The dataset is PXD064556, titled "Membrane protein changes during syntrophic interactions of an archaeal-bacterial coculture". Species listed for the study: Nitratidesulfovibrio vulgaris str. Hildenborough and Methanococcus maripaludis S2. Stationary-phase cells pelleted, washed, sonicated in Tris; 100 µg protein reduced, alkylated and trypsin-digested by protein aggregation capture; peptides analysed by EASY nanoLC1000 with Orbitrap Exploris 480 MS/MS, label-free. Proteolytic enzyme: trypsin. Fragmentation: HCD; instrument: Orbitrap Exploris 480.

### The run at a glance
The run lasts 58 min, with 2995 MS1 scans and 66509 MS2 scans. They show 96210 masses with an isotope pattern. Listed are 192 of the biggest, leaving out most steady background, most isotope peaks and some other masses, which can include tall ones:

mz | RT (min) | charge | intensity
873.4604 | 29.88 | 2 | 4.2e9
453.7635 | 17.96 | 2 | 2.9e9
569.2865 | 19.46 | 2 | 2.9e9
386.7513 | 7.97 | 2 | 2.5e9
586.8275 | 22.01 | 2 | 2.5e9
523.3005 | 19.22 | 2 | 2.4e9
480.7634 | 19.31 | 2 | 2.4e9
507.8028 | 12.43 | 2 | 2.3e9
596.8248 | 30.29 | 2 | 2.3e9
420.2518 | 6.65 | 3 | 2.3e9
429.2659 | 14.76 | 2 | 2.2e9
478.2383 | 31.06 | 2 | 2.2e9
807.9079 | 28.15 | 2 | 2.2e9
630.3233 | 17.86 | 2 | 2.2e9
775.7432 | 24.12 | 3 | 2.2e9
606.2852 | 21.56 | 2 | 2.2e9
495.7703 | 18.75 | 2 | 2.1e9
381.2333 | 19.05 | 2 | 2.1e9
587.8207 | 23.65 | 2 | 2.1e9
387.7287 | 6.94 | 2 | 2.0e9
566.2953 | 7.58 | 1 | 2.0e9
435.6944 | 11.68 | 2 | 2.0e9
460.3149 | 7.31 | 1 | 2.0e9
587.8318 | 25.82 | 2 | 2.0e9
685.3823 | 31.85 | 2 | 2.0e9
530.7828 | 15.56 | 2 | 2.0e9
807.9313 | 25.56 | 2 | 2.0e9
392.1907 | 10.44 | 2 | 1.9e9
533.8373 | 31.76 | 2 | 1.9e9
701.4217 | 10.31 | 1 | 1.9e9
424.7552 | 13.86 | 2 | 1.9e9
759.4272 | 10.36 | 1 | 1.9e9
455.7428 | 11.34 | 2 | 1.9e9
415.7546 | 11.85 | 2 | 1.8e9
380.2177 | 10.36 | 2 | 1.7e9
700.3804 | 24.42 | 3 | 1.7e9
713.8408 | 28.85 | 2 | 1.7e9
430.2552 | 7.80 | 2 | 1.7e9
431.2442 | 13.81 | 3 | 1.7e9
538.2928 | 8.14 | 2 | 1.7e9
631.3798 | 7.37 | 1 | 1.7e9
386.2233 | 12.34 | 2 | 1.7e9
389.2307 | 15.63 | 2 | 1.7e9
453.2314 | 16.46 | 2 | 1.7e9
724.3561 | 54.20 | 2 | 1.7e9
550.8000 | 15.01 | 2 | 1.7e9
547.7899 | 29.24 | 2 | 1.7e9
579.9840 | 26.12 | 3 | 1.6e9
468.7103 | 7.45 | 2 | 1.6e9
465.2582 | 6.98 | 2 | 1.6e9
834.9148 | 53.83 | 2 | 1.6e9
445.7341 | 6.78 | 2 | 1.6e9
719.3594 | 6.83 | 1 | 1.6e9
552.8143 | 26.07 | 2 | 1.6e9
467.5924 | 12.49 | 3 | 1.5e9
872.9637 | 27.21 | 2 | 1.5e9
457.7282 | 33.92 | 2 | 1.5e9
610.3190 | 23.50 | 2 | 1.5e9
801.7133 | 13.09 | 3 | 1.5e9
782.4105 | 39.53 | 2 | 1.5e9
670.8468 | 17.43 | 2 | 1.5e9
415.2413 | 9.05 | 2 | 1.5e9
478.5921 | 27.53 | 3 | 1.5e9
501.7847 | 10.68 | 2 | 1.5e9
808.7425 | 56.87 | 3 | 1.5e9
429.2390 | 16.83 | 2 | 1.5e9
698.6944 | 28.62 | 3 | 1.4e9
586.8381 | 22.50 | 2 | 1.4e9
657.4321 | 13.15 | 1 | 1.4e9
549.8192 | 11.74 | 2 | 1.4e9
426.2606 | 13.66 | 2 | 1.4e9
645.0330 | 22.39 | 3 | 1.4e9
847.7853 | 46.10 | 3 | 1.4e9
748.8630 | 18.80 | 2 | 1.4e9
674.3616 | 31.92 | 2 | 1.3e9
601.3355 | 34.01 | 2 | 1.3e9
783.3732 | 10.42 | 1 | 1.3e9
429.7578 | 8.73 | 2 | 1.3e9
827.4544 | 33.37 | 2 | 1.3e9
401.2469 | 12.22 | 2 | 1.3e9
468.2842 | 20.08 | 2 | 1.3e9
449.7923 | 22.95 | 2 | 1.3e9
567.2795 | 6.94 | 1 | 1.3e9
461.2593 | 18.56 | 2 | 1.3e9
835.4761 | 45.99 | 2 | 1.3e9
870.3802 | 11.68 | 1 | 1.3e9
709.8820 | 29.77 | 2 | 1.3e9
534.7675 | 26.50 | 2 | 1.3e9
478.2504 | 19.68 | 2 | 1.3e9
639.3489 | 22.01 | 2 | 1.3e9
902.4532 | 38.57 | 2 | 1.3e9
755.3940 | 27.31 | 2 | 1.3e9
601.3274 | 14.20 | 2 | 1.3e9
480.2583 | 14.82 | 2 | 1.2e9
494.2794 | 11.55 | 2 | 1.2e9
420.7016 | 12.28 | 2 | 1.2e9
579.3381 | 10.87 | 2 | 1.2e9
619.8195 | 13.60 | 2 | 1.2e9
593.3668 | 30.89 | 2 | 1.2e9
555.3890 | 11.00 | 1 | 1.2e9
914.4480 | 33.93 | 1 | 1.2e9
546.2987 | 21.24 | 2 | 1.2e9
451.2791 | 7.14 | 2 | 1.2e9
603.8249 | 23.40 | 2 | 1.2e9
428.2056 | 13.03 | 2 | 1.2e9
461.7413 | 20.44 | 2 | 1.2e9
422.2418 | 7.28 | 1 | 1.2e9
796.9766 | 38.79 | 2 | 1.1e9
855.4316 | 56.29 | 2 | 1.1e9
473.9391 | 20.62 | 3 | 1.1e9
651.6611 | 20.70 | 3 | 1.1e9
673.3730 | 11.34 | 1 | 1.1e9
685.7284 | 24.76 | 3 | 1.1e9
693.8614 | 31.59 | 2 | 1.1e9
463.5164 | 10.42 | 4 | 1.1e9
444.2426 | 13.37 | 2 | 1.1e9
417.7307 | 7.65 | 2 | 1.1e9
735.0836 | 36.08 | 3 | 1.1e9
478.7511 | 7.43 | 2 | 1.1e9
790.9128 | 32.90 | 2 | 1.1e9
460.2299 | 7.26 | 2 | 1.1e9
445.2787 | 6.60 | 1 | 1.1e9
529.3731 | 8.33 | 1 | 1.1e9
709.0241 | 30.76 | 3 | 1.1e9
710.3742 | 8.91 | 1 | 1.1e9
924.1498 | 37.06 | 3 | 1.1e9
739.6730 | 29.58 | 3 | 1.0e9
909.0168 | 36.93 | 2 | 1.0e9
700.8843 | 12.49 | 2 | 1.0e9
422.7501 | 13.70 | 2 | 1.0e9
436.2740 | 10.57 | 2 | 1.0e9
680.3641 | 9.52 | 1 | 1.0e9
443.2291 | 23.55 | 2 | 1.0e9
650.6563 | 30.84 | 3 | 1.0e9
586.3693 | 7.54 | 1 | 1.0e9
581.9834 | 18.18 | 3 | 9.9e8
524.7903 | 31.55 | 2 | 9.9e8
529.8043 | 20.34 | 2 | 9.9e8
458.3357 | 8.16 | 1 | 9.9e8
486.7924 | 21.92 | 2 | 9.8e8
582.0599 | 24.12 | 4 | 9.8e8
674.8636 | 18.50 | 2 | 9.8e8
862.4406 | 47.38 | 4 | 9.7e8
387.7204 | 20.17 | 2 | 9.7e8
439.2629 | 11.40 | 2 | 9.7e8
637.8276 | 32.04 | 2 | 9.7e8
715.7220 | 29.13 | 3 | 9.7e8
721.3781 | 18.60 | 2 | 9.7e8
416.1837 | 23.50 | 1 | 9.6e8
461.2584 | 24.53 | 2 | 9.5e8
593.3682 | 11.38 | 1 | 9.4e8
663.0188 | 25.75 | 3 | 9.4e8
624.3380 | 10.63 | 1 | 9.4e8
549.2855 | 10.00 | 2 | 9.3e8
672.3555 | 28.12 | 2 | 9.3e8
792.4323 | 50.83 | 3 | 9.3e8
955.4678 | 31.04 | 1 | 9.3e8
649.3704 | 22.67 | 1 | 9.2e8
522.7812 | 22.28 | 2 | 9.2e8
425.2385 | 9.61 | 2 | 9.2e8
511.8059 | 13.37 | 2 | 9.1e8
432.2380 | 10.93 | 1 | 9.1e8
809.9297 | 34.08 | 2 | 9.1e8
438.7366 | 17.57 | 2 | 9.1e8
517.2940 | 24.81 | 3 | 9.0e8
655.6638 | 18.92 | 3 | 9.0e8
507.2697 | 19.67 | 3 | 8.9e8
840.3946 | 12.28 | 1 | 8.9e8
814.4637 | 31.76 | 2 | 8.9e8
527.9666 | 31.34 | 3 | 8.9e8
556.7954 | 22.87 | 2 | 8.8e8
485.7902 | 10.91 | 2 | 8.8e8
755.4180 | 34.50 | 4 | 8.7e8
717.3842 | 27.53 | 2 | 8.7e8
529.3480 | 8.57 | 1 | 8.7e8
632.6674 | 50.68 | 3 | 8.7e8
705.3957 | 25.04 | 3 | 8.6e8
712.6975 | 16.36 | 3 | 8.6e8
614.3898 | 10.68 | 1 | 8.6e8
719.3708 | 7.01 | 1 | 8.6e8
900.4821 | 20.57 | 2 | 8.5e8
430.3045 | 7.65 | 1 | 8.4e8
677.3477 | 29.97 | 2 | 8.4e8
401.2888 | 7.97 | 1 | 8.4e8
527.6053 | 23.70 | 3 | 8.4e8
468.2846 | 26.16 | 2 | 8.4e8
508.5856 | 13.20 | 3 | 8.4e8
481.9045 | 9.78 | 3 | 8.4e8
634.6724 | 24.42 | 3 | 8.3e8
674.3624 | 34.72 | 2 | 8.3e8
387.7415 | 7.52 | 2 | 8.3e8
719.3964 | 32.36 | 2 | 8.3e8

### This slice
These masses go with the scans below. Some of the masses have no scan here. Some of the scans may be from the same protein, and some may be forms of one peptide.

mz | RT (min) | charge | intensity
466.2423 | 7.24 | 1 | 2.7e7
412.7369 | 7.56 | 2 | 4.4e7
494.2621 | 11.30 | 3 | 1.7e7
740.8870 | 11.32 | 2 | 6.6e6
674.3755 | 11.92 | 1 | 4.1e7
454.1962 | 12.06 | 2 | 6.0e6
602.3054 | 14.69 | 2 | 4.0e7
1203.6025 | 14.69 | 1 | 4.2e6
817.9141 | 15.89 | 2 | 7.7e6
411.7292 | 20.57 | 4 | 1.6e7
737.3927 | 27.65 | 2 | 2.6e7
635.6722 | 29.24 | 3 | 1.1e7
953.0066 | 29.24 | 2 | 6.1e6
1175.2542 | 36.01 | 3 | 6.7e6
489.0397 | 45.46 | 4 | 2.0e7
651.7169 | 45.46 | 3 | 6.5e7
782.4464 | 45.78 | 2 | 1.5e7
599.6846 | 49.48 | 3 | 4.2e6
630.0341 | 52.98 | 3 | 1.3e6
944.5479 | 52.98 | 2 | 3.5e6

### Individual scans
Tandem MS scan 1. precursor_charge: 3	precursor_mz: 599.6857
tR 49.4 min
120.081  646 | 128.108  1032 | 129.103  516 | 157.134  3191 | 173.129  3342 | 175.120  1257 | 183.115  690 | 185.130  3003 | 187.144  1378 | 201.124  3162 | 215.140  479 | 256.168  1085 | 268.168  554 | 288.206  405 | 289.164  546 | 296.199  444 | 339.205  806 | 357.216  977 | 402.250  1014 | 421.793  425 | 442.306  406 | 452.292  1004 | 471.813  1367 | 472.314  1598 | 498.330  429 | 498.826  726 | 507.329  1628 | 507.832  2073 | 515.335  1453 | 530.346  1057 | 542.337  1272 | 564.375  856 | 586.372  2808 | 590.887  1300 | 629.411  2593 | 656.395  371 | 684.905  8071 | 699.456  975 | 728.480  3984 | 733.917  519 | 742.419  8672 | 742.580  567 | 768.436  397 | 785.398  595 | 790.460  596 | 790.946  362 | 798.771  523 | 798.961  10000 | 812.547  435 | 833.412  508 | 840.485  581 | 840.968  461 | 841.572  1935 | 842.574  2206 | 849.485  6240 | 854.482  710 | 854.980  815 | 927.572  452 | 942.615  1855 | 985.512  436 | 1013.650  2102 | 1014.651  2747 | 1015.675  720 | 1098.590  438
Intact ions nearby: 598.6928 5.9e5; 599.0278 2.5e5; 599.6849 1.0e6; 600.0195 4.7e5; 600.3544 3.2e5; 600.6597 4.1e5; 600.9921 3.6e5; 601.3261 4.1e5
Fragment ions: {"175.120": "y1", "289.164": "y2", "402.250": "y3", "515.335": "y4", "586.372": "y5", "699.456": "y6", "812.547": "y7", "927.572": "y8", "542.337": "y9++", "656.395": "y11++", "684.905": "y12++", "742.419": "y13++", "798.961": "y14++", "849.485": "y15++", "201.124": "b2", "985.512": "b9", "1098.590": "b10", "733.917": "y13-NH3++", "790.460": "y14-NH3++", "840.485": "y15-H2O++", "840.968": "y15-NH3++", "183.115": "b2-H2O", "296.199": "b3-H2O", "173.129": "a2", "157.134": "int. LA-CO", "185.130": "int. LA", "187.144": "int. TI-CO", "215.140": "int. TI"}
Best match: VTIDGLDRDLLALLNR
Chance of being right: 0.99
Source protein: Bifunctional chorismate mutase/prephenate dehydratase (DVU_0462, Q72EV6, Nitratidesulfovibrio vulgaris)

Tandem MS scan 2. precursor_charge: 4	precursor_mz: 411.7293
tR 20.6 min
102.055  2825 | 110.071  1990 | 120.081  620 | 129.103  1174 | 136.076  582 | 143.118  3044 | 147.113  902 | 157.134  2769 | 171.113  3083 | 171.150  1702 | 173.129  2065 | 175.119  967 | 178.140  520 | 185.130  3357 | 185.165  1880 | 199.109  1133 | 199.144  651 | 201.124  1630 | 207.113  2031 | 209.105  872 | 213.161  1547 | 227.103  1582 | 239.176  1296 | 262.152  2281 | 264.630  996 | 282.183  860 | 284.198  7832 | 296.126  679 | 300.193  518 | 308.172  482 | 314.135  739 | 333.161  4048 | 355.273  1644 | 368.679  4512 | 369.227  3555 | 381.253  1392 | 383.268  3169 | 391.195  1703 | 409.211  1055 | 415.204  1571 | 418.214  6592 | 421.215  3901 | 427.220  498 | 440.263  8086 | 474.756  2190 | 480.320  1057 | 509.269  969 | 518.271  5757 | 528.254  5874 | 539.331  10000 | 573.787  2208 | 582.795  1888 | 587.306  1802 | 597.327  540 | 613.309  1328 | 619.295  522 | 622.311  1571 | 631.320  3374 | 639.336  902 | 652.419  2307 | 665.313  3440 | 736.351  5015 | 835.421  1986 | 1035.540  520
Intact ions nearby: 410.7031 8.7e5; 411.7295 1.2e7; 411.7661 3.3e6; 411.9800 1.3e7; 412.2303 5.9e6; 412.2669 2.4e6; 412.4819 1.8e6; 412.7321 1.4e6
Fragment ions: {"175.119": "y1", "262.152": "y2", "391.195": "y3", "528.254": "y4", "264.630": "y4++", "665.313": "y5", "333.161": "y5++", "736.351": "y6", "368.679": "y6++", "835.421": "y7", "418.214": "y7++", "474.756": "y8++", "1035.540": "y9", "518.271": "y9++", "582.795": "y10++", "631.320": "y11++", "421.215": "y11+++", "185.130": "b2", "284.198": "b3", "383.268": "b4", "480.320": "b5", "409.211": "y7-H2O++", "509.269": "y9-H2O++", "573.787": "y10-H2O++", "622.311": "y11-H2O++", "157.134": "a2", "355.273": "a4", "171.150": "int. VV-CO", "173.129": "int. SL-CO", "185.165": "int. LV-CO", "199.109": "int. PE-CO", "199.144": "int. VV", "201.124": "int. SL", "209.105": "int. AH", "213.161": "int. LV", "227.103": "int. PE", "282.183": "int. SLV-H2O", "296.126": "int. PES-H2O", "300.193": "int. SLV", "308.172": "int. VAH", "314.135": "int. PES", "427.220": "int. PESL", "597.327": "int. PESLVA", "102.055": "imm(E)", "110.071": "imm(H)"}
Best match: LAVVPESLVAHHESR
Chance of being right: 0.99
Source protein: Glycosyl transferase, group 2 family protein (DVU_2354, Q729J6, Nitratidesulfovibrio vulgaris)
Probably co-isolated: GLIVAPPR (2+), giving b2 171.113, y3 369.227, y4 440.263, y5 539.331, y6 652.419

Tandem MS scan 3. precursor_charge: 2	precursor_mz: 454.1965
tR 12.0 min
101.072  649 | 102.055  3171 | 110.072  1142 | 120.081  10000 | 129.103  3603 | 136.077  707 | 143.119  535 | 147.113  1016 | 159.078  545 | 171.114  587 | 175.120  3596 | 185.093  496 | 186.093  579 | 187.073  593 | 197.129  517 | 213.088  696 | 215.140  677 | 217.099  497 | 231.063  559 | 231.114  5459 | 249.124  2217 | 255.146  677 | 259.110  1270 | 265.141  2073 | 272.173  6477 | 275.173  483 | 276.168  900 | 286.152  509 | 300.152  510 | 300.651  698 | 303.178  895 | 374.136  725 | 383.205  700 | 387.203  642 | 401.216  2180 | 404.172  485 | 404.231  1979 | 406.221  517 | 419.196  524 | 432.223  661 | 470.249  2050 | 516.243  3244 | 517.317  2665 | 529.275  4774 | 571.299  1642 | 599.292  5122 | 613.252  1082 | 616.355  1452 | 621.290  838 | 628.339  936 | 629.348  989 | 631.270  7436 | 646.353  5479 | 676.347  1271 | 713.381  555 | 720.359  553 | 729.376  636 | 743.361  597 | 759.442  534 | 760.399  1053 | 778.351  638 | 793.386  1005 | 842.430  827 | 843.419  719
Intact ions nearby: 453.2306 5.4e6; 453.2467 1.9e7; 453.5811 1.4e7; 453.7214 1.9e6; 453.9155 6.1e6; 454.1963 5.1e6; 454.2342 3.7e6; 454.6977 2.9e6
Fragment ions: {"175.120": "y1", "272.173": "y2", "401.216": "y3", "516.243": "y4", "631.270": "y5", "255.146": "y2-NH3", "383.205": "y3-H2O", "259.110": "b2-H2O", "374.136": "b3-H2O", "102.055": "a1", "249.124": "a2", "231.063": "int. DD", "120.081": "imm(F)"}
Best match: EFDDEPR
Chance of being right: 0.99
Source protein: Glycosyl transferase, group 2 family protein (DVU_2354, Q729J6, Nitratidesulfovibrio vulgaris)
Probably co-isolated: ARQNEIEIQTR (3+), giving y2 276.168, b4 470.249, b5 599.292, y5 646.353, y6 759.442

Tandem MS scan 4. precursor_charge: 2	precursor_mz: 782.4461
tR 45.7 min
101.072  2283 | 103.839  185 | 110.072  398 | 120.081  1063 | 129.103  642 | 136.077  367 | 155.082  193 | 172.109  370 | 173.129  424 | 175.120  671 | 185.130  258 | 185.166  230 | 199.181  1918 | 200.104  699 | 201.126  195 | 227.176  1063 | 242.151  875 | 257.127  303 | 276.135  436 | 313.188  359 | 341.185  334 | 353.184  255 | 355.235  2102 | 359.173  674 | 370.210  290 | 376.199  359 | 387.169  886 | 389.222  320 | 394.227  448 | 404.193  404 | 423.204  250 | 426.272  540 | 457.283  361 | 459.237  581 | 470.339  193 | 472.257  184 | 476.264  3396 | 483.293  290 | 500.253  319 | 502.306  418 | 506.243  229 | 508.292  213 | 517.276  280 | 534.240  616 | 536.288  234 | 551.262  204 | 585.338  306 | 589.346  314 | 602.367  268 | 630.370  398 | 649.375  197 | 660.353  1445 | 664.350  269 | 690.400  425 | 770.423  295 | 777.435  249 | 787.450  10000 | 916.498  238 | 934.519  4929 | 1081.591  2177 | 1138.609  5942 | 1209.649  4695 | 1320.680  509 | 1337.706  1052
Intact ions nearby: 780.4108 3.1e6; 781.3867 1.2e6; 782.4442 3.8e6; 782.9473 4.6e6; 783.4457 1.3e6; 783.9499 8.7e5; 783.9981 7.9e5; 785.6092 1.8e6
Fragment ions: {"175.120": "y1", "476.264": "y4", "589.346": "y5", "690.400": "y6", "787.450": "y7", "394.227": "y7++", "934.519": "y8", "1081.591": "y9", "1138.609": "y10", "1209.649": "y11", "1337.706": "y12", "227.176": "b2", "355.235": "b3", "426.272": "b4", "483.293": "b5", "630.370": "b6", "777.435": "b7", "459.237": "y4-NH3", "770.423": "y7-NH3", "916.498": "y8-H2O", "1320.680": "y12-NH3", "660.353": "y12-H2O++", "199.181": "a2", "602.367": "a6", "155.082": "int. PG", "172.109": "int. QA-CO", "200.104": "int. QA", "242.151": "int. LQ", "257.127": "int. QAG", "276.135": "int. AGF", "313.188": "int. LQA", "370.210": "int. LQAG", "404.193": "int. QAGF", "423.204": "int. AGFF", "101.072": "imm(Q)", "120.081": "imm(F)"}
Best match: LLQAGFFPTLPGFR
Chance of being right: 0.99
Source protein: Glycosyl transferase, group 2 family protein (DVU_2354, Q729J6, Nitratidesulfovibrio vulgaris)

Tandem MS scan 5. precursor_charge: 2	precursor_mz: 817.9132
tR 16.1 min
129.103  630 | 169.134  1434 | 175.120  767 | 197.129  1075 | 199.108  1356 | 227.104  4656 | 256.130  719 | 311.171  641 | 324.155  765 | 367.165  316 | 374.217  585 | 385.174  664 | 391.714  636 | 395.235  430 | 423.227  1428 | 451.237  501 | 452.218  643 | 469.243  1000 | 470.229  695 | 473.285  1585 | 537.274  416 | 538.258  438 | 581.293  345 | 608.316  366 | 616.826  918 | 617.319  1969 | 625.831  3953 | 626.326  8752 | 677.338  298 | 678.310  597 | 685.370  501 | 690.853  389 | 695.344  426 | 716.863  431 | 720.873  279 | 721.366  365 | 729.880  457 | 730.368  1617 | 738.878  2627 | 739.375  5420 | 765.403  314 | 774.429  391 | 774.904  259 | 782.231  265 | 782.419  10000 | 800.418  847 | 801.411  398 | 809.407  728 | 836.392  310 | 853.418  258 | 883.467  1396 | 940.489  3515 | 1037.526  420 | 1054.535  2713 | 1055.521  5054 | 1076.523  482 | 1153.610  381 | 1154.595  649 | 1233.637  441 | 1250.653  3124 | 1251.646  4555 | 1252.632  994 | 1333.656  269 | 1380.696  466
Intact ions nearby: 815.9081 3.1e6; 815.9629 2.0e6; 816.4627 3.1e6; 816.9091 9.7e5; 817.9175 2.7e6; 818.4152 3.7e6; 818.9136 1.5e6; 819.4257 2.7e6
Fragment ions: {"175.120": "y1", "374.217": "y3", "473.285": "y4", "685.370": "y6", "782.419": "y7", "883.467": "y8", "940.489": "y9", "1054.535": "y10", "1153.610": "y11", "1250.653": "y12", "625.831": "y12++", "738.878": "y14++", "256.130": "b3", "385.174": "b4", "581.293": "b6", "695.344": "b7", "1233.637": "y12-NH3", "616.826": "y12-H2O++", "617.319": "y12-NH3++", "729.880": "y14-H2O++", "730.368": "y14-NH3++", "367.165": "b4-H2O", "678.310": "b7-NH3", "809.407": "precursor-NH3++", "169.134": "int. PV-CO", "197.129": "int. PV", "199.108": "int. TP", "227.104": "int. PE", "311.171": "int. PVN", "324.155": "int. PEP", "423.227": "int. PEPV", "469.243": "int. PVNGT", "1251.646": "y12 isotope"}
Best match: SAPEPVNGTPPDVAQR
Chance of being right: 0.99
Source protein: Bifunctional chorismate mutase/prephenate dehydratase (DVU_0462, Q72EV6, Nitratidesulfovibrio vulgaris)

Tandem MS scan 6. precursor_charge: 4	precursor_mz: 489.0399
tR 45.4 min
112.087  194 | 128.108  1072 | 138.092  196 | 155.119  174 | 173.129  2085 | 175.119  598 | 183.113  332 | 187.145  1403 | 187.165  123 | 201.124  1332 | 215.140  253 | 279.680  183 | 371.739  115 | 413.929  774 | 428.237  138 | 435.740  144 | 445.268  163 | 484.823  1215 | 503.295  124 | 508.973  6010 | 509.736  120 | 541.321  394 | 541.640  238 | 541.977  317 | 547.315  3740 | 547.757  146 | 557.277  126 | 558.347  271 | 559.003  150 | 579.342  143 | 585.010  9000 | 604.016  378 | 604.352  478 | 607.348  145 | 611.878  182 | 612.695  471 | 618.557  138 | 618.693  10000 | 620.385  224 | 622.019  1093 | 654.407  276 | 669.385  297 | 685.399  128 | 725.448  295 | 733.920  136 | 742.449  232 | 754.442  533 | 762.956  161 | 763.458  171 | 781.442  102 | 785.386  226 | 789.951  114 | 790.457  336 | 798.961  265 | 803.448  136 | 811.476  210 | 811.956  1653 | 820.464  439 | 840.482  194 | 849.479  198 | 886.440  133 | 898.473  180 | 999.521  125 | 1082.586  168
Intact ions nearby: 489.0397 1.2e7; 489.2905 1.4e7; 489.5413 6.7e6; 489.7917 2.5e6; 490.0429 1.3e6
Compared with scan 1, this peptide measures about 156.10 Da heavier. Recurring here: scan 1's b2 and y1. Moved by the same mass, divided by the ion's charge: scan 1's y2 to 445.268 (y3 here), y3 to 558.347 (y4 here), y9++ to 620.385 (y10++ here), y12++ to 762.956 (y13++ here), y13++ to 820.464 (y14++ here).
Fragment ions: {"175.119": "y1", "445.268": "y3", "558.347": "y4", "279.680": "y4++", "371.739": "y6++", "484.823": "y8++", "620.385": "y10++", "413.929": "y10+++", "762.956": "y13++", "508.973": "y13+++", "820.464": "y14++", "547.315": "y14+++", "585.010": "y15+++", "618.693": "y16+++", "201.124": "b2", "435.740": "b8++", "811.956": "b15++", "428.237": "y3-NH3", "541.321": "y4-NH3", "654.407": "y5-NH3", "725.448": "y6-NH3", "611.878": "y10-NH3++", "669.385": "y11-NH3++", "754.442": "y13-NH3++", "811.476": "y14-H2O++", "183.113": "b2-H2O", "803.448": "b15-NH3++", "173.129": "a2", "187.145": "int. TI-CO", "215.140": "int. TI", "112.087": "imm(R-NH3)", "763.458": "y13++ isotope"}
Best match: VTIDGLDRDLLALLNRR
Chance of being right: 0.99
Source protein: Bifunctional chorismate mutase/prephenate dehydratase (DVU_0462, Q72EV6, Nitratidesulfovibrio vulgaris)

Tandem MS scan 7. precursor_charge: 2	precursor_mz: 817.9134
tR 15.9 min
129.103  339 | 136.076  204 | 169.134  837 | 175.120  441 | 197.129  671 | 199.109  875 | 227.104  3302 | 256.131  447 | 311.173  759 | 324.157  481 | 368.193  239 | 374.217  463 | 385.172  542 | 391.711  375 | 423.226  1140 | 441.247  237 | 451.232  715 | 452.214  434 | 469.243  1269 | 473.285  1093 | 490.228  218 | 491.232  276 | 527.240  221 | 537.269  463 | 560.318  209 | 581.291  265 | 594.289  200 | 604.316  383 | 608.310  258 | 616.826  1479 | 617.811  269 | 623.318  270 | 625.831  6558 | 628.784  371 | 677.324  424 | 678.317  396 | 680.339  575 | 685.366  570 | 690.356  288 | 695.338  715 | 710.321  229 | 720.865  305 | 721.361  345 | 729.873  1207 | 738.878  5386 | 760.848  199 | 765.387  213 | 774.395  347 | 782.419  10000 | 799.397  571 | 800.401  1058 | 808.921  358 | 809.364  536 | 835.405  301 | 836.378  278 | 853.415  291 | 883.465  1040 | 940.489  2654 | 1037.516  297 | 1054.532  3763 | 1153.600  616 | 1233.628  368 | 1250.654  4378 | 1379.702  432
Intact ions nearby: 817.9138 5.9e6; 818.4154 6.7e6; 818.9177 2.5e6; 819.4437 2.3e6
Same precursor as scan 5 and at about the same time. Recurring here: that scan's y7, y8, y9, y10, y11, y12, y12++ and y14++.
Fragment ions: {"175.120": "y1", "374.217": "y3", "473.285": "y4", "685.366": "y6", "782.419": "y7", "883.465": "y8", "940.489": "y9", "1054.532": "y10", "1153.600": "y11", "1250.654": "y12", "625.831": "y12++", "1379.702": "y13", "690.356": "y13++", "738.878": "y14++", "774.395": "y15++", "256.131": "b3", "385.172": "b4", "581.291": "b6", "695.338": "b7", "853.415": "b9", "765.387": "y7-NH3", "1233.628": "y12-NH3", "616.826": "y12-H2O++", "729.873": "y14-H2O++", "677.324": "b7-H2O", "678.317": "b7-NH3", "835.405": "b9-H2O", "836.378": "b9-NH3", "169.134": "int. PV-CO", "197.129": "int. PV", "199.109": "int. TP", "227.104": "int. PE", "311.173": "int. PVN", "324.157": "int. PEP", "368.193": "int. PVNG", "423.226": "int. PEPV", "469.243": "int. PVNGT", "537.269": "int. PEPVN", "594.289": "int. PEPVNG", "608.310": "int. PPDVAQ"}
Best match: SAPEPVNGTPPDVAQR
Chance of being right: 0.99
Source protein: Bifunctional chorismate mutase/prephenate dehydratase (DVU_0462, Q72EV6, Nitratidesulfovibrio vulgaris)

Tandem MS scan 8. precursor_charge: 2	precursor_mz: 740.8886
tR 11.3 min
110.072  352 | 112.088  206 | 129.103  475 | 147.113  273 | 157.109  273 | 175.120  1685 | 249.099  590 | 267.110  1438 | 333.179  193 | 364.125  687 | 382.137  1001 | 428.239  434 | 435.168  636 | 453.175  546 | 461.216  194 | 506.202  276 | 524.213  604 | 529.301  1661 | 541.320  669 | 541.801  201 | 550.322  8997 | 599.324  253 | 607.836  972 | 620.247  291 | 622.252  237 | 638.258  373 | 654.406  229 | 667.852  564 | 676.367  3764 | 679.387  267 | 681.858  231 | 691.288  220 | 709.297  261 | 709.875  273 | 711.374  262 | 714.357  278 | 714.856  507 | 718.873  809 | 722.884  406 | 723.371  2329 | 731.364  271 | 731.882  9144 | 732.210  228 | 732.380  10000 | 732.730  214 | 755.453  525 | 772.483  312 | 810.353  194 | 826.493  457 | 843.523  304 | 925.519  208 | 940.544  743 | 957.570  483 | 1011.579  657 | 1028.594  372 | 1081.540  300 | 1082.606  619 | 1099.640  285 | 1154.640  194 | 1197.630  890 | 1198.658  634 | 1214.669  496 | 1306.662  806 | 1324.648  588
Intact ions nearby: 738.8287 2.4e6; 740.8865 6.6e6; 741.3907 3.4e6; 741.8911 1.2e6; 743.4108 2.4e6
Fragment ions: {"175.120": "y1", "772.483": "y6", "843.523": "y7", "957.570": "y8", "1028.594": "y9", "1099.640": "y10", "550.322": "y10++", "1214.669": "y11", "607.836": "y11++", "676.367": "y12++", "267.110": "b2", "382.137": "b3", "453.175": "b4", "524.213": "b5", "638.258": "b6", "709.297": "b7", "810.353": "b8", "1306.662": "b12", "157.109": "y1-H2O", "428.239": "y3-NH3", "541.320": "y4-NH3", "654.406": "y5-NH3", "755.453": "y6-NH3", "826.493": "y7-NH3", "940.544": "y8-NH3", "1011.579": "y9-NH3", "1082.606": "y10-NH3", "1197.630": "y11-NH3", "599.324": "y11-NH3++", "667.852": "y12-NH3++", "249.099": "b2-H2O", "364.125": "b3-H2O", "435.168": "b4-H2O", "506.202": "b5-H2O", "620.247": "b6-H2O", "691.288": "b7-H2O", "731.882": "precursor-H2O++", "732.380": "precursor-NH3++", "110.072": "imm(H)", "112.088": "imm(R-NH3)"}
Best match: EHDAANATLLNRR
Chance of being right: 0.99
Source protein: Glycosyl transferase, group 2 family protein (DVU_2354, Q729J6, Nitratidesulfovibrio vulgaris)

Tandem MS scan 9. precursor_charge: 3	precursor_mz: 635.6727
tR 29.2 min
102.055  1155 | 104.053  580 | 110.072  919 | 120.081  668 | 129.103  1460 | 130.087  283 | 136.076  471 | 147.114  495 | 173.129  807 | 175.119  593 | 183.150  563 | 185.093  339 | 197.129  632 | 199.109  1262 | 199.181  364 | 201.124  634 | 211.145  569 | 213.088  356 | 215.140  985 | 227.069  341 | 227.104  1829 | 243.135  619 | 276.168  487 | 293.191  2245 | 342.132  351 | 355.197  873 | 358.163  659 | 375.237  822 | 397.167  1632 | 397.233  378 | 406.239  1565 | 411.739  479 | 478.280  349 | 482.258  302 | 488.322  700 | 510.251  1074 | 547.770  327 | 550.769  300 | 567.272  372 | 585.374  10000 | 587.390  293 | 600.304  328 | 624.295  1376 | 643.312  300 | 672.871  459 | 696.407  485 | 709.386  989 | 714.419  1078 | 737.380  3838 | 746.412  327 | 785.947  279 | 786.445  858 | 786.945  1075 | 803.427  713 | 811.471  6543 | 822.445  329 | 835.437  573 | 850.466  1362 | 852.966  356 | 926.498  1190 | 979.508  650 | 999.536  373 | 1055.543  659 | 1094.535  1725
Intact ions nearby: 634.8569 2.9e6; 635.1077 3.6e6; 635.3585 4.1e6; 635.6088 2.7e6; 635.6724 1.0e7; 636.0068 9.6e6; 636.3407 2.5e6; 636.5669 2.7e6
Fragment ions: {"175.119": "y1", "276.168": "y2", "375.237": "y3", "488.322": "y4", "585.374": "y5", "293.191": "y5++", "714.419": "y6", "811.471": "y7", "406.239": "y7++", "926.498": "y8", "1055.543": "y9", "397.167": "b3", "510.251": "b4", "567.272": "b5", "624.295": "b6", "737.380": "b7", "850.466": "b8", "979.508": "b9", "1094.535": "b10", "547.770": "b10++", "696.407": "y6-H2O", "397.233": "y7-H2O++", "746.412": "y14-NH3++", "482.258": "a4", "709.386": "a7", "173.129": "int. VT-CO", "183.150": "int. PL-CO", "185.093": "int. DP-CO", "199.109": "int. PE-CO", "201.124": "int. VT", "211.145": "int. PL", "213.088": "int. DP", "215.140": "int. LE-CO", "227.104": "int. PE", "243.135": "int. LE", "342.132": "int. EDP", "358.163": "int. LED", "102.055": "imm(E)", "104.053": "imm(M)", "110.072": "imm(H)"}
Best match: MQHIGGILEDPEPLVTR
Chance of being right: 0.99
Source protein: Glycosyl transferase, group 2 family protein (DVU_2354, Q729J6, Nitratidesulfovibrio vulgaris)

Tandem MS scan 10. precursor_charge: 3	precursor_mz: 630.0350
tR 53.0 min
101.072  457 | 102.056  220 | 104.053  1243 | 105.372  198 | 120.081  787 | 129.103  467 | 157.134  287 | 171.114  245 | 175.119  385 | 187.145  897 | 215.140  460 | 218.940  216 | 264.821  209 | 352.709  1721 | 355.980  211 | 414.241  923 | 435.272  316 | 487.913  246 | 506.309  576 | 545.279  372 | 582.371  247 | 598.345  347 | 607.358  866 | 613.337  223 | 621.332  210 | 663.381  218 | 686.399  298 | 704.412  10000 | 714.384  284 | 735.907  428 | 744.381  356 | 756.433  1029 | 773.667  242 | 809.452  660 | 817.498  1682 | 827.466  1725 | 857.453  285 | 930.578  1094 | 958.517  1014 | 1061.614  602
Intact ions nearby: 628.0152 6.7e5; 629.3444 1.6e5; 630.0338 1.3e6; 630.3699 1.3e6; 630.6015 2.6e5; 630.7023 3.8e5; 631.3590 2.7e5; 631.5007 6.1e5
Fragment ions: {"175.119": "y1", "435.272": "y3", "506.309": "y4", "607.358": "y5", "704.412": "y6", "352.709": "y6++", "817.498": "y7", "930.578": "y8", "1061.614": "y9", "215.140": "b2", "414.241": "b4", "756.433": "b8", "827.466": "b9", "958.517": "b10", "686.399": "y6-H2O", "809.452": "b9-H2O", "187.145": "a2", "101.072": "imm(Q)", "104.053": "imm(M)", "120.081": "imm(F)"}
Best match: TLQAITGAAMLLPTALFR
Chance of being right: 0.99
Source protein: Glycosyl transferase, group 2 family protein (DVU_2354, Q729J6, Nitratidesulfovibrio vulgaris)

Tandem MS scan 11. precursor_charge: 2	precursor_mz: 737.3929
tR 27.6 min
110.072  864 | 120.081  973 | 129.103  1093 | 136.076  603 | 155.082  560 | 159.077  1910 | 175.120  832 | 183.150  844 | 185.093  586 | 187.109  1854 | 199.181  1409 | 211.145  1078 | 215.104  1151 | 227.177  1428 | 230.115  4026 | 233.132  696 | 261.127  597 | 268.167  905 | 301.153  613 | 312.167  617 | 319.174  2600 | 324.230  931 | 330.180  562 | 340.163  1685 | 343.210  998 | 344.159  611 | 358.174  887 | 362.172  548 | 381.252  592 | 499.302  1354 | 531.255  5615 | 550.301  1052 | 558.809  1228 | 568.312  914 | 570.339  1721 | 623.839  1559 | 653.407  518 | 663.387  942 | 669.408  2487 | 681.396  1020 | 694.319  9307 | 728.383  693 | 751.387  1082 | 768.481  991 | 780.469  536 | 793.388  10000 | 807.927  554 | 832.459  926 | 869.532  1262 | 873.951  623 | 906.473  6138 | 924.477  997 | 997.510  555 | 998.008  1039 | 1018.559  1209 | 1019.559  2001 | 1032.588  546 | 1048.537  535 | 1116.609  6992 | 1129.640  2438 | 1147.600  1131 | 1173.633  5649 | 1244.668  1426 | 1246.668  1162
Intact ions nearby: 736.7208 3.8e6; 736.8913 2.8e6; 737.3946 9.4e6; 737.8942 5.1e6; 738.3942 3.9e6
Fragment ions: {"175.120": "y1", "319.174": "y3", "531.255": "y5", "694.319": "y6", "793.388": "y7", "906.473": "y8", "1019.559": "y9", "1116.609": "y10", "558.809": "y10++", "1173.633": "y11", "1244.668": "y12", "159.077": "b2", "230.115": "b3", "301.153": "b4", "358.174": "b5", "568.312": "b7", "681.396": "b8", "780.469": "b9", "340.163": "b5-H2O", "550.301": "b7-H2O", "663.387": "b8-H2O", "330.180": "a5", "728.383": "precursor-H2O++", "155.082": "int. GP", "183.150": "int. PL-CO", "199.181": "int. LL-CO", "211.145": "int. PL", "227.177": "int. LL", "261.127": "int. YP", "268.167": "int. GPL", "324.230": "int. PLL", "381.252": "int. GPLL", "136.076": "imm(Y)"}
Best match: TGAAGPLLVYPDSGR
Chance of being right: 0.99
Source protein: Glycosyl transferase, group 2 family protein (DVU_2354, Q729J6, Nitratidesulfovibrio vulgaris)

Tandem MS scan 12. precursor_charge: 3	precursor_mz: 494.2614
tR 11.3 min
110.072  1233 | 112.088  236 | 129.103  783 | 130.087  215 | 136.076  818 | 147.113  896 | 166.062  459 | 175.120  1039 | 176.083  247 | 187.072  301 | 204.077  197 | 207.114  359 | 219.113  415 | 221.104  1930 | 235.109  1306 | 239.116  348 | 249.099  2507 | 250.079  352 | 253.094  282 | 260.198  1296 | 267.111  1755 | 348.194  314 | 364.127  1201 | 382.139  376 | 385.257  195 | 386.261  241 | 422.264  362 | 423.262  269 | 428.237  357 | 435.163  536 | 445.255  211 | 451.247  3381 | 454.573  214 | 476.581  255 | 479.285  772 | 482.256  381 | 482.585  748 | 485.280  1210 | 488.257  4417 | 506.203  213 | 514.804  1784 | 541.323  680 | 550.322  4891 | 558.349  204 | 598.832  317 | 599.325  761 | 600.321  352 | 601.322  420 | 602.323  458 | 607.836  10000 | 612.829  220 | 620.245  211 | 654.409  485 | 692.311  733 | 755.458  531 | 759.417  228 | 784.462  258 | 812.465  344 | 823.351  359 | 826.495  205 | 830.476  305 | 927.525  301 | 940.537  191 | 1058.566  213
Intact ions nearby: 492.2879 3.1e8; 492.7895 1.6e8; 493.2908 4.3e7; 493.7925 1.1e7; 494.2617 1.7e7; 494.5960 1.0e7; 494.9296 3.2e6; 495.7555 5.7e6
Same neutral mass as scan 8, in a different charge state and at about the same time. Recurring here: scan 8's b2, b3, y1, y10++ and y11++.
Fragment ions: {"175.120": "y1", "558.349": "y4", "422.264": "y7++", "479.285": "y8++", "514.804": "y9++", "550.322": "y10++", "607.836": "y11++", "451.247": "y12+++", "267.111": "b2", "382.139": "b3", "428.237": "y3-NH3", "541.323": "y4-NH3", "654.409": "y5-NH3", "755.458": "y6-NH3", "826.495": "y7-NH3", "940.537": "y8-NH3", "598.832": "y11-H2O++", "599.325": "y11-NH3++", "249.099": "b2-H2O", "364.127": "b3-H2O", "435.163": "b4-H2O", "506.203": "b5-H2O", "620.245": "b6-H2O", "239.116": "a2", "488.257": "precursor-H2O+++", "187.072": "int. DA", "253.094": "int. HD", "110.072": "imm(H)", "112.088": "imm(R-NH3)"}
Best match: EHDAANATLLNRR
Chance of being right: 0.99
Source protein: Glycosyl transferase, group 2 family protein (DVU_2354, Q729J6, Nitratidesulfovibrio vulgaris)

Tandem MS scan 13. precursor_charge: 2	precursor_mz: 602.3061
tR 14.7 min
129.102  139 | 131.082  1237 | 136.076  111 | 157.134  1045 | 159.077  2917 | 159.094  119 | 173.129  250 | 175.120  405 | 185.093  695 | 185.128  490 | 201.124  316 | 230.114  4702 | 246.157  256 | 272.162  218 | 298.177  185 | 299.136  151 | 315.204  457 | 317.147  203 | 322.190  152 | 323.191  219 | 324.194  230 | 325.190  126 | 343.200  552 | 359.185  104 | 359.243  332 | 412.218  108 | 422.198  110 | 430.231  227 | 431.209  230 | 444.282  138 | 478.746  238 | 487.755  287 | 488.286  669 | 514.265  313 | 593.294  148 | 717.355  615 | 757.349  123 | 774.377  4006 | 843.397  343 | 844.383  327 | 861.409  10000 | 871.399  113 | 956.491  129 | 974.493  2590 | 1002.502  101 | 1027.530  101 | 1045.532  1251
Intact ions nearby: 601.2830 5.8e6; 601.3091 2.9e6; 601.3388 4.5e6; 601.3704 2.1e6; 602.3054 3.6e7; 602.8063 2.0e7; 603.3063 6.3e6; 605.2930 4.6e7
Fragment ions: {"175.120": "y1", "246.157": "y2", "359.243": "y3", "488.286": "y4", "717.355": "y6", "359.185": "y6++", "774.377": "y7", "861.409": "y8", "431.209": "y8++", "974.493": "y9", "487.755": "y9++", "1045.532": "y10", "159.077": "b2", "230.114": "b3", "343.200": "b4", "430.231": "b5", "757.349": "y7-NH3", "843.397": "y8-H2O", "844.383": "y8-NH3", "956.491": "y9-H2O", "478.746": "y9-H2O++", "1027.530": "y10-H2O", "514.265": "y10-H2O++", "325.190": "b4-H2O", "412.218": "b5-H2O", "131.082": "a2", "315.204": "a4", "593.294": "precursor-H2O++", "157.134": "int. AL-CO", "173.129": "int. LS-CO", "185.128": "int. AL", "201.124": "int. LS", "272.162": "int. ALS"}
Best match: SAALSGNDELAR
Chance of being right: 0.99
Source protein: Glycosyl transferase, group 2 family protein (DVU_2354, Q729J6, Nitratidesulfovibrio vulgaris)

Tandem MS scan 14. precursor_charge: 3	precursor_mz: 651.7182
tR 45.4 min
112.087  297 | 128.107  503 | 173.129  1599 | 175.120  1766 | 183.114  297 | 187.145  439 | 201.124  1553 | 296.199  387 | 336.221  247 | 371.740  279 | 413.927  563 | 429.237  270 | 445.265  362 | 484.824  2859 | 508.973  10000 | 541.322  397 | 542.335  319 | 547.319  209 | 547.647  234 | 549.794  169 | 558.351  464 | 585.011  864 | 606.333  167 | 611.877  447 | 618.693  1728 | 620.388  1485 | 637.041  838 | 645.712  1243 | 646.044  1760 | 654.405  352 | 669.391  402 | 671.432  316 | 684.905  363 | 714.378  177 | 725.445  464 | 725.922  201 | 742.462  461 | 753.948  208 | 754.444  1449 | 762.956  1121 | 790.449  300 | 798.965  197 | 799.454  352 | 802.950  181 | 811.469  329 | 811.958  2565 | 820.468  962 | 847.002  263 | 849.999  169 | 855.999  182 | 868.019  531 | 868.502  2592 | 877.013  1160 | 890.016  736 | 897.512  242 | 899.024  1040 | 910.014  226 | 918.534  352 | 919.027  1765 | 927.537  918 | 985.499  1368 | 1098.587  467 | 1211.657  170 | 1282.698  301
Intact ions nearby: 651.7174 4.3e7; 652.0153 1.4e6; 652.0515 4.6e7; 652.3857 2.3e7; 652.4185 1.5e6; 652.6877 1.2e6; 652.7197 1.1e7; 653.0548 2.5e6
The same neutral mass as scan 6, at another charge and at about the same time. Recurring here: scan 6's y6++, y8++, y10++, y13++, y14++, y14+++, y15+++ and y16+++.
Fragment ions: {"175.120": "y1", "445.265": "y3", "558.351": "y4", "671.432": "y5", "336.221": "y5++", "742.462": "y6", "371.740": "y6++", "484.824": "y8++", "542.335": "y9++", "620.388": "y10++", "762.956": "y13++", "820.468": "y14++", "547.319": "y14+++", "877.013": "y15++", "585.011": "y15+++", "927.537": "y16++", "618.693": "y16+++", "201.124": "b2", "429.237": "b4", "714.378": "b7", "985.499": "b9", "1098.587": "b10", "549.794": "b10++", "1211.657": "b11", "606.333": "b11++", "1282.698": "b12", "811.958": "b15++", "890.016": "b16++", "541.322": "y4-NH3", "654.405": "y5-NH3", "725.445": "y6-NH3", "611.877": "y10-NH3++", "669.391": "y11-NH3++", "725.922": "y12-NH3++", "753.948": "y13-H2O++", "754.444": "y13-NH3++", "811.469": "y14-H2O++", "868.019": "y15-H2O++", "868.502": "y15-NH3++", "918.534": "y16-H2O++", "919.027": "y16-NH3++", "183.114": "b2-H2O", "296.199": "b3-H2O", "802.950": "b15-H2O++", "173.129": "a2", "645.712": "precursor-H2O+++", "646.044": "precursor-NH3+++", "112.087": "imm(R-NH3)"}
Best match: VTIDGLDRDLLALLNRR
Chance of being right: 0.99
Source protein: Bifunctional chorismate mutase/prephenate dehydratase (DVU_0462, Q72EV6, Nitratidesulfovibrio vulgaris)

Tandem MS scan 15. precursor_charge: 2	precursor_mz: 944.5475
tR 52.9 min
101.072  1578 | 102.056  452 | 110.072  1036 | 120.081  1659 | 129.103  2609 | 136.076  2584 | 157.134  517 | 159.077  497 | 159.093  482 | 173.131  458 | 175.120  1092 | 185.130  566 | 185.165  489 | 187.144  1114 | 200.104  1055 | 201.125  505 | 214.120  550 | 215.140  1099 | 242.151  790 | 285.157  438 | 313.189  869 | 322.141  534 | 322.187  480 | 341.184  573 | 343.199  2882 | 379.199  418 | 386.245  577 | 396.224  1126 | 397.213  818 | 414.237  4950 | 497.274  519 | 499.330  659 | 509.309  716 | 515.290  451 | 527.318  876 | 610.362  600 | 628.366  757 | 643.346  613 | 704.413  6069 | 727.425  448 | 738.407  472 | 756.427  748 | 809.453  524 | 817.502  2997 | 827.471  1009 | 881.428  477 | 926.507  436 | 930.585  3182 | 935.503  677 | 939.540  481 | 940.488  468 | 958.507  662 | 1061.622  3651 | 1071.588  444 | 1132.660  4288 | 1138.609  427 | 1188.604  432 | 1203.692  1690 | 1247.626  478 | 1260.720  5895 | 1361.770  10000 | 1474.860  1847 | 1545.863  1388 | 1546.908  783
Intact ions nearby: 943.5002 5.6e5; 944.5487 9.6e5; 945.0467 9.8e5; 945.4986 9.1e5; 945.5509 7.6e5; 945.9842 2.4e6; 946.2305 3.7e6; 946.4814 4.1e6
The same neutral mass as scan 10, in a different charge state and at about the same time. The peaks in common include scan 10's b8, b9, b10, y1, y6, y7, y8 and y9.
Fragment ions: {"175.120": "y1", "322.187": "y2", "704.413": "y6", "817.502": "y7", "930.585": "y8", "1061.622": "y9", "1132.660": "y10", "1203.692": "y11", "1260.720": "y12", "1361.770": "y13", "1474.860": "y14", "1545.863": "y15", "215.140": "b2", "343.199": "b3", "414.237": "b4", "527.318": "b5", "628.366": "b6", "756.427": "b8", "827.471": "b9", "958.507": "b10", "1071.588": "b11", "396.224": "b4-H2O", "397.213": "b4-NH3", "509.309": "b5-H2O", "610.362": "b6-H2O", "738.407": "b8-H2O", "809.453": "b9-H2O", "940.488": "b10-H2O", "187.144": "a2", "386.245": "a4", "499.330": "a5", "157.134": "int. AI-CO", "159.077": "int. TG", "185.130": "int. AI", "200.104": "int. QA", "242.151": "int. LQ", "313.189": "int. LQA", "101.072": "imm(Q)", "120.081": "imm(F)"}
Best match: TLQAITGAAMLLPTALFR
Chance of being right: 0.99
Source protein: Glycosyl transferase, group 2 family protein (DVU_2354, Q729J6, Nitratidesulfovibrio vulgaris)

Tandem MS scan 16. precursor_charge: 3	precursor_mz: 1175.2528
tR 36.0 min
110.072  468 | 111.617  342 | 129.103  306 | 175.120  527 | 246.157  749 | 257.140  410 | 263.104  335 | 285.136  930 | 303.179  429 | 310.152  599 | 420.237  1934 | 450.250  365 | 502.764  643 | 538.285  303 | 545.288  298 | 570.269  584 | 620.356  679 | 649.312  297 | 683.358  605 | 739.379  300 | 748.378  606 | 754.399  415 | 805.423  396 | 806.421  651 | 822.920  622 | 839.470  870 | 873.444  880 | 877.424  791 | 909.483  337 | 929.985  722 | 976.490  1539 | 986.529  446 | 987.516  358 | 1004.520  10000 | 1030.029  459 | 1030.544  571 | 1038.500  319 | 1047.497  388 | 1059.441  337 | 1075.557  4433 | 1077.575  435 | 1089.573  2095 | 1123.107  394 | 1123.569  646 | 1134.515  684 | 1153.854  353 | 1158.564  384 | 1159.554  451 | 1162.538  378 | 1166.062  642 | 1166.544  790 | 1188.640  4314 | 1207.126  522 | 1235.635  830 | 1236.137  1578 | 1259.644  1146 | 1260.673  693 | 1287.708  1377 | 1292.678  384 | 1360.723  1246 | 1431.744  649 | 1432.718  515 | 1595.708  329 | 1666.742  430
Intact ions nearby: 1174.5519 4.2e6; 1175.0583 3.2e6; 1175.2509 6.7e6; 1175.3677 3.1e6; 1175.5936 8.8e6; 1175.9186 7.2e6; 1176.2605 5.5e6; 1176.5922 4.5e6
Fragment ions: {"175.120": "y1", "246.157": "y2", "303.179": "y3", "450.250": "y4", "620.356": "y6", "806.421": "y8", "1004.520": "y10", "502.764": "y10++", "1075.557": "y11", "538.285": "y11++", "1360.723": "y14", "310.152": "b3", "649.312": "b7", "748.378": "b8", "877.424": "b9", "976.490": "b10", "1089.573": "b11", "545.288": "b11++", "1188.640": "b12", "1287.708": "b13", "1159.554": "b24-H2O++", "110.072": "imm(H)"}
Best match: AHTPGNAVEVIVVDNGSDDTTATALAPTGEGLFGAR
Chance of being right: 0.99
Source protein: Glycosyl transferase, group 2 family protein (DVU_2354, Q729J6, Nitratidesulfovibrio vulgaris)

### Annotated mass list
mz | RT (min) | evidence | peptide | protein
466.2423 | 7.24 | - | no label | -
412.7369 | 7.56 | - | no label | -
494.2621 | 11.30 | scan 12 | EHDAANATLLNRR | Glycosyl transferase, group 2 family protein (Q729J6)
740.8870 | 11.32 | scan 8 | EHDAANATLLNRR | Glycosyl transferase, group 2 family protein (Q729J6)
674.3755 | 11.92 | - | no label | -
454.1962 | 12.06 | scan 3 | EFDDEPR | Glycosyl transferase, group 2 family protein (Q729J6)
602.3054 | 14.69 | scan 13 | SAALSGNDELAR | Glycosyl transferase, group 2 family protein (Q729J6)
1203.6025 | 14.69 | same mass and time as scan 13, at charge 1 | SAALSGNDELAR | Glycosyl transferase, group 2 family protein (Q729J6)
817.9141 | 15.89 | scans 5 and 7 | SAPEPVNGTPPDVAQR | Bifunctional chorismate mutase/prephenate dehydratase (Q72EV6)
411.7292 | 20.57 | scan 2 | LAVVPESLVAHHESR | Glycosyl transferase, group 2 family protein (Q729J6)
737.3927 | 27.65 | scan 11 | TGAAGPLLVYPDSGR | Glycosyl transferase, group 2 family protein (Q729J6)
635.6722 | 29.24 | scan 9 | MQHIGGILEDPEPLVTR | Glycosyl transferase, group 2 family protein (Q729J6)
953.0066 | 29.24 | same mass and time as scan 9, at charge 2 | MQHIGGILEDPEPLVTR | Glycosyl transferase, group 2 family protein (Q729J6)
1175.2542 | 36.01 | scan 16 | AHTPGNAVEVIVVDNGSDDTTATALAPTGEGLFGAR | Glycosyl transferase, group 2 family protein (Q729J6)
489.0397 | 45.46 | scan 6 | VTIDGLDRDLLALLNRR | Bifunctional chorismate mutase/prephenate dehydratase (Q72EV6)
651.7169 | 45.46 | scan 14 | VTIDGLDRDLLALLNRR | Bifunctional chorismate mutase/prephenate dehydratase (Q72EV6)
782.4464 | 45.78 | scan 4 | LLQAGFFPTLPGFR | Glycosyl transferase, group 2 family protein (Q729J6)
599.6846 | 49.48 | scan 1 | VTIDGLDRDLLALLNR | Bifunctional chorismate mutase/prephenate dehydratase (Q72EV6)
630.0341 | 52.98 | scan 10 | TLQAITGAAMLLPTALFR | Glycosyl transferase, group 2 family protein (Q729J6)
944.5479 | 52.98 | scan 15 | TLQAITGAAMLLPTALFR | Glycosyl transferase, group 2 family protein (Q729J6)

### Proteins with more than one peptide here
- Scans 1, 5, 6, 7 and 14: 3 peptides of Bifunctional chorismate mutase/prephenate dehydratase (DVU_0462, Q72EV6, Nitratidesulfovibrio vulgaris). These scans cover residues 2-17 and 23-39 of its 391 residues.
- Scans 2, 3, 4, 8, 9, 10, 11, 12, 13, 15 and 16: 9 peptides of Glycosyl transferase, group 2 family protein (DVU_2354, Q729J6, Nitratidesulfovibrio vulgaris). These scans cover residues 28-63, 111-132, 165-182, 211-225, 231-243, 331-344, 349-360 and 366-382 of its 415 residues.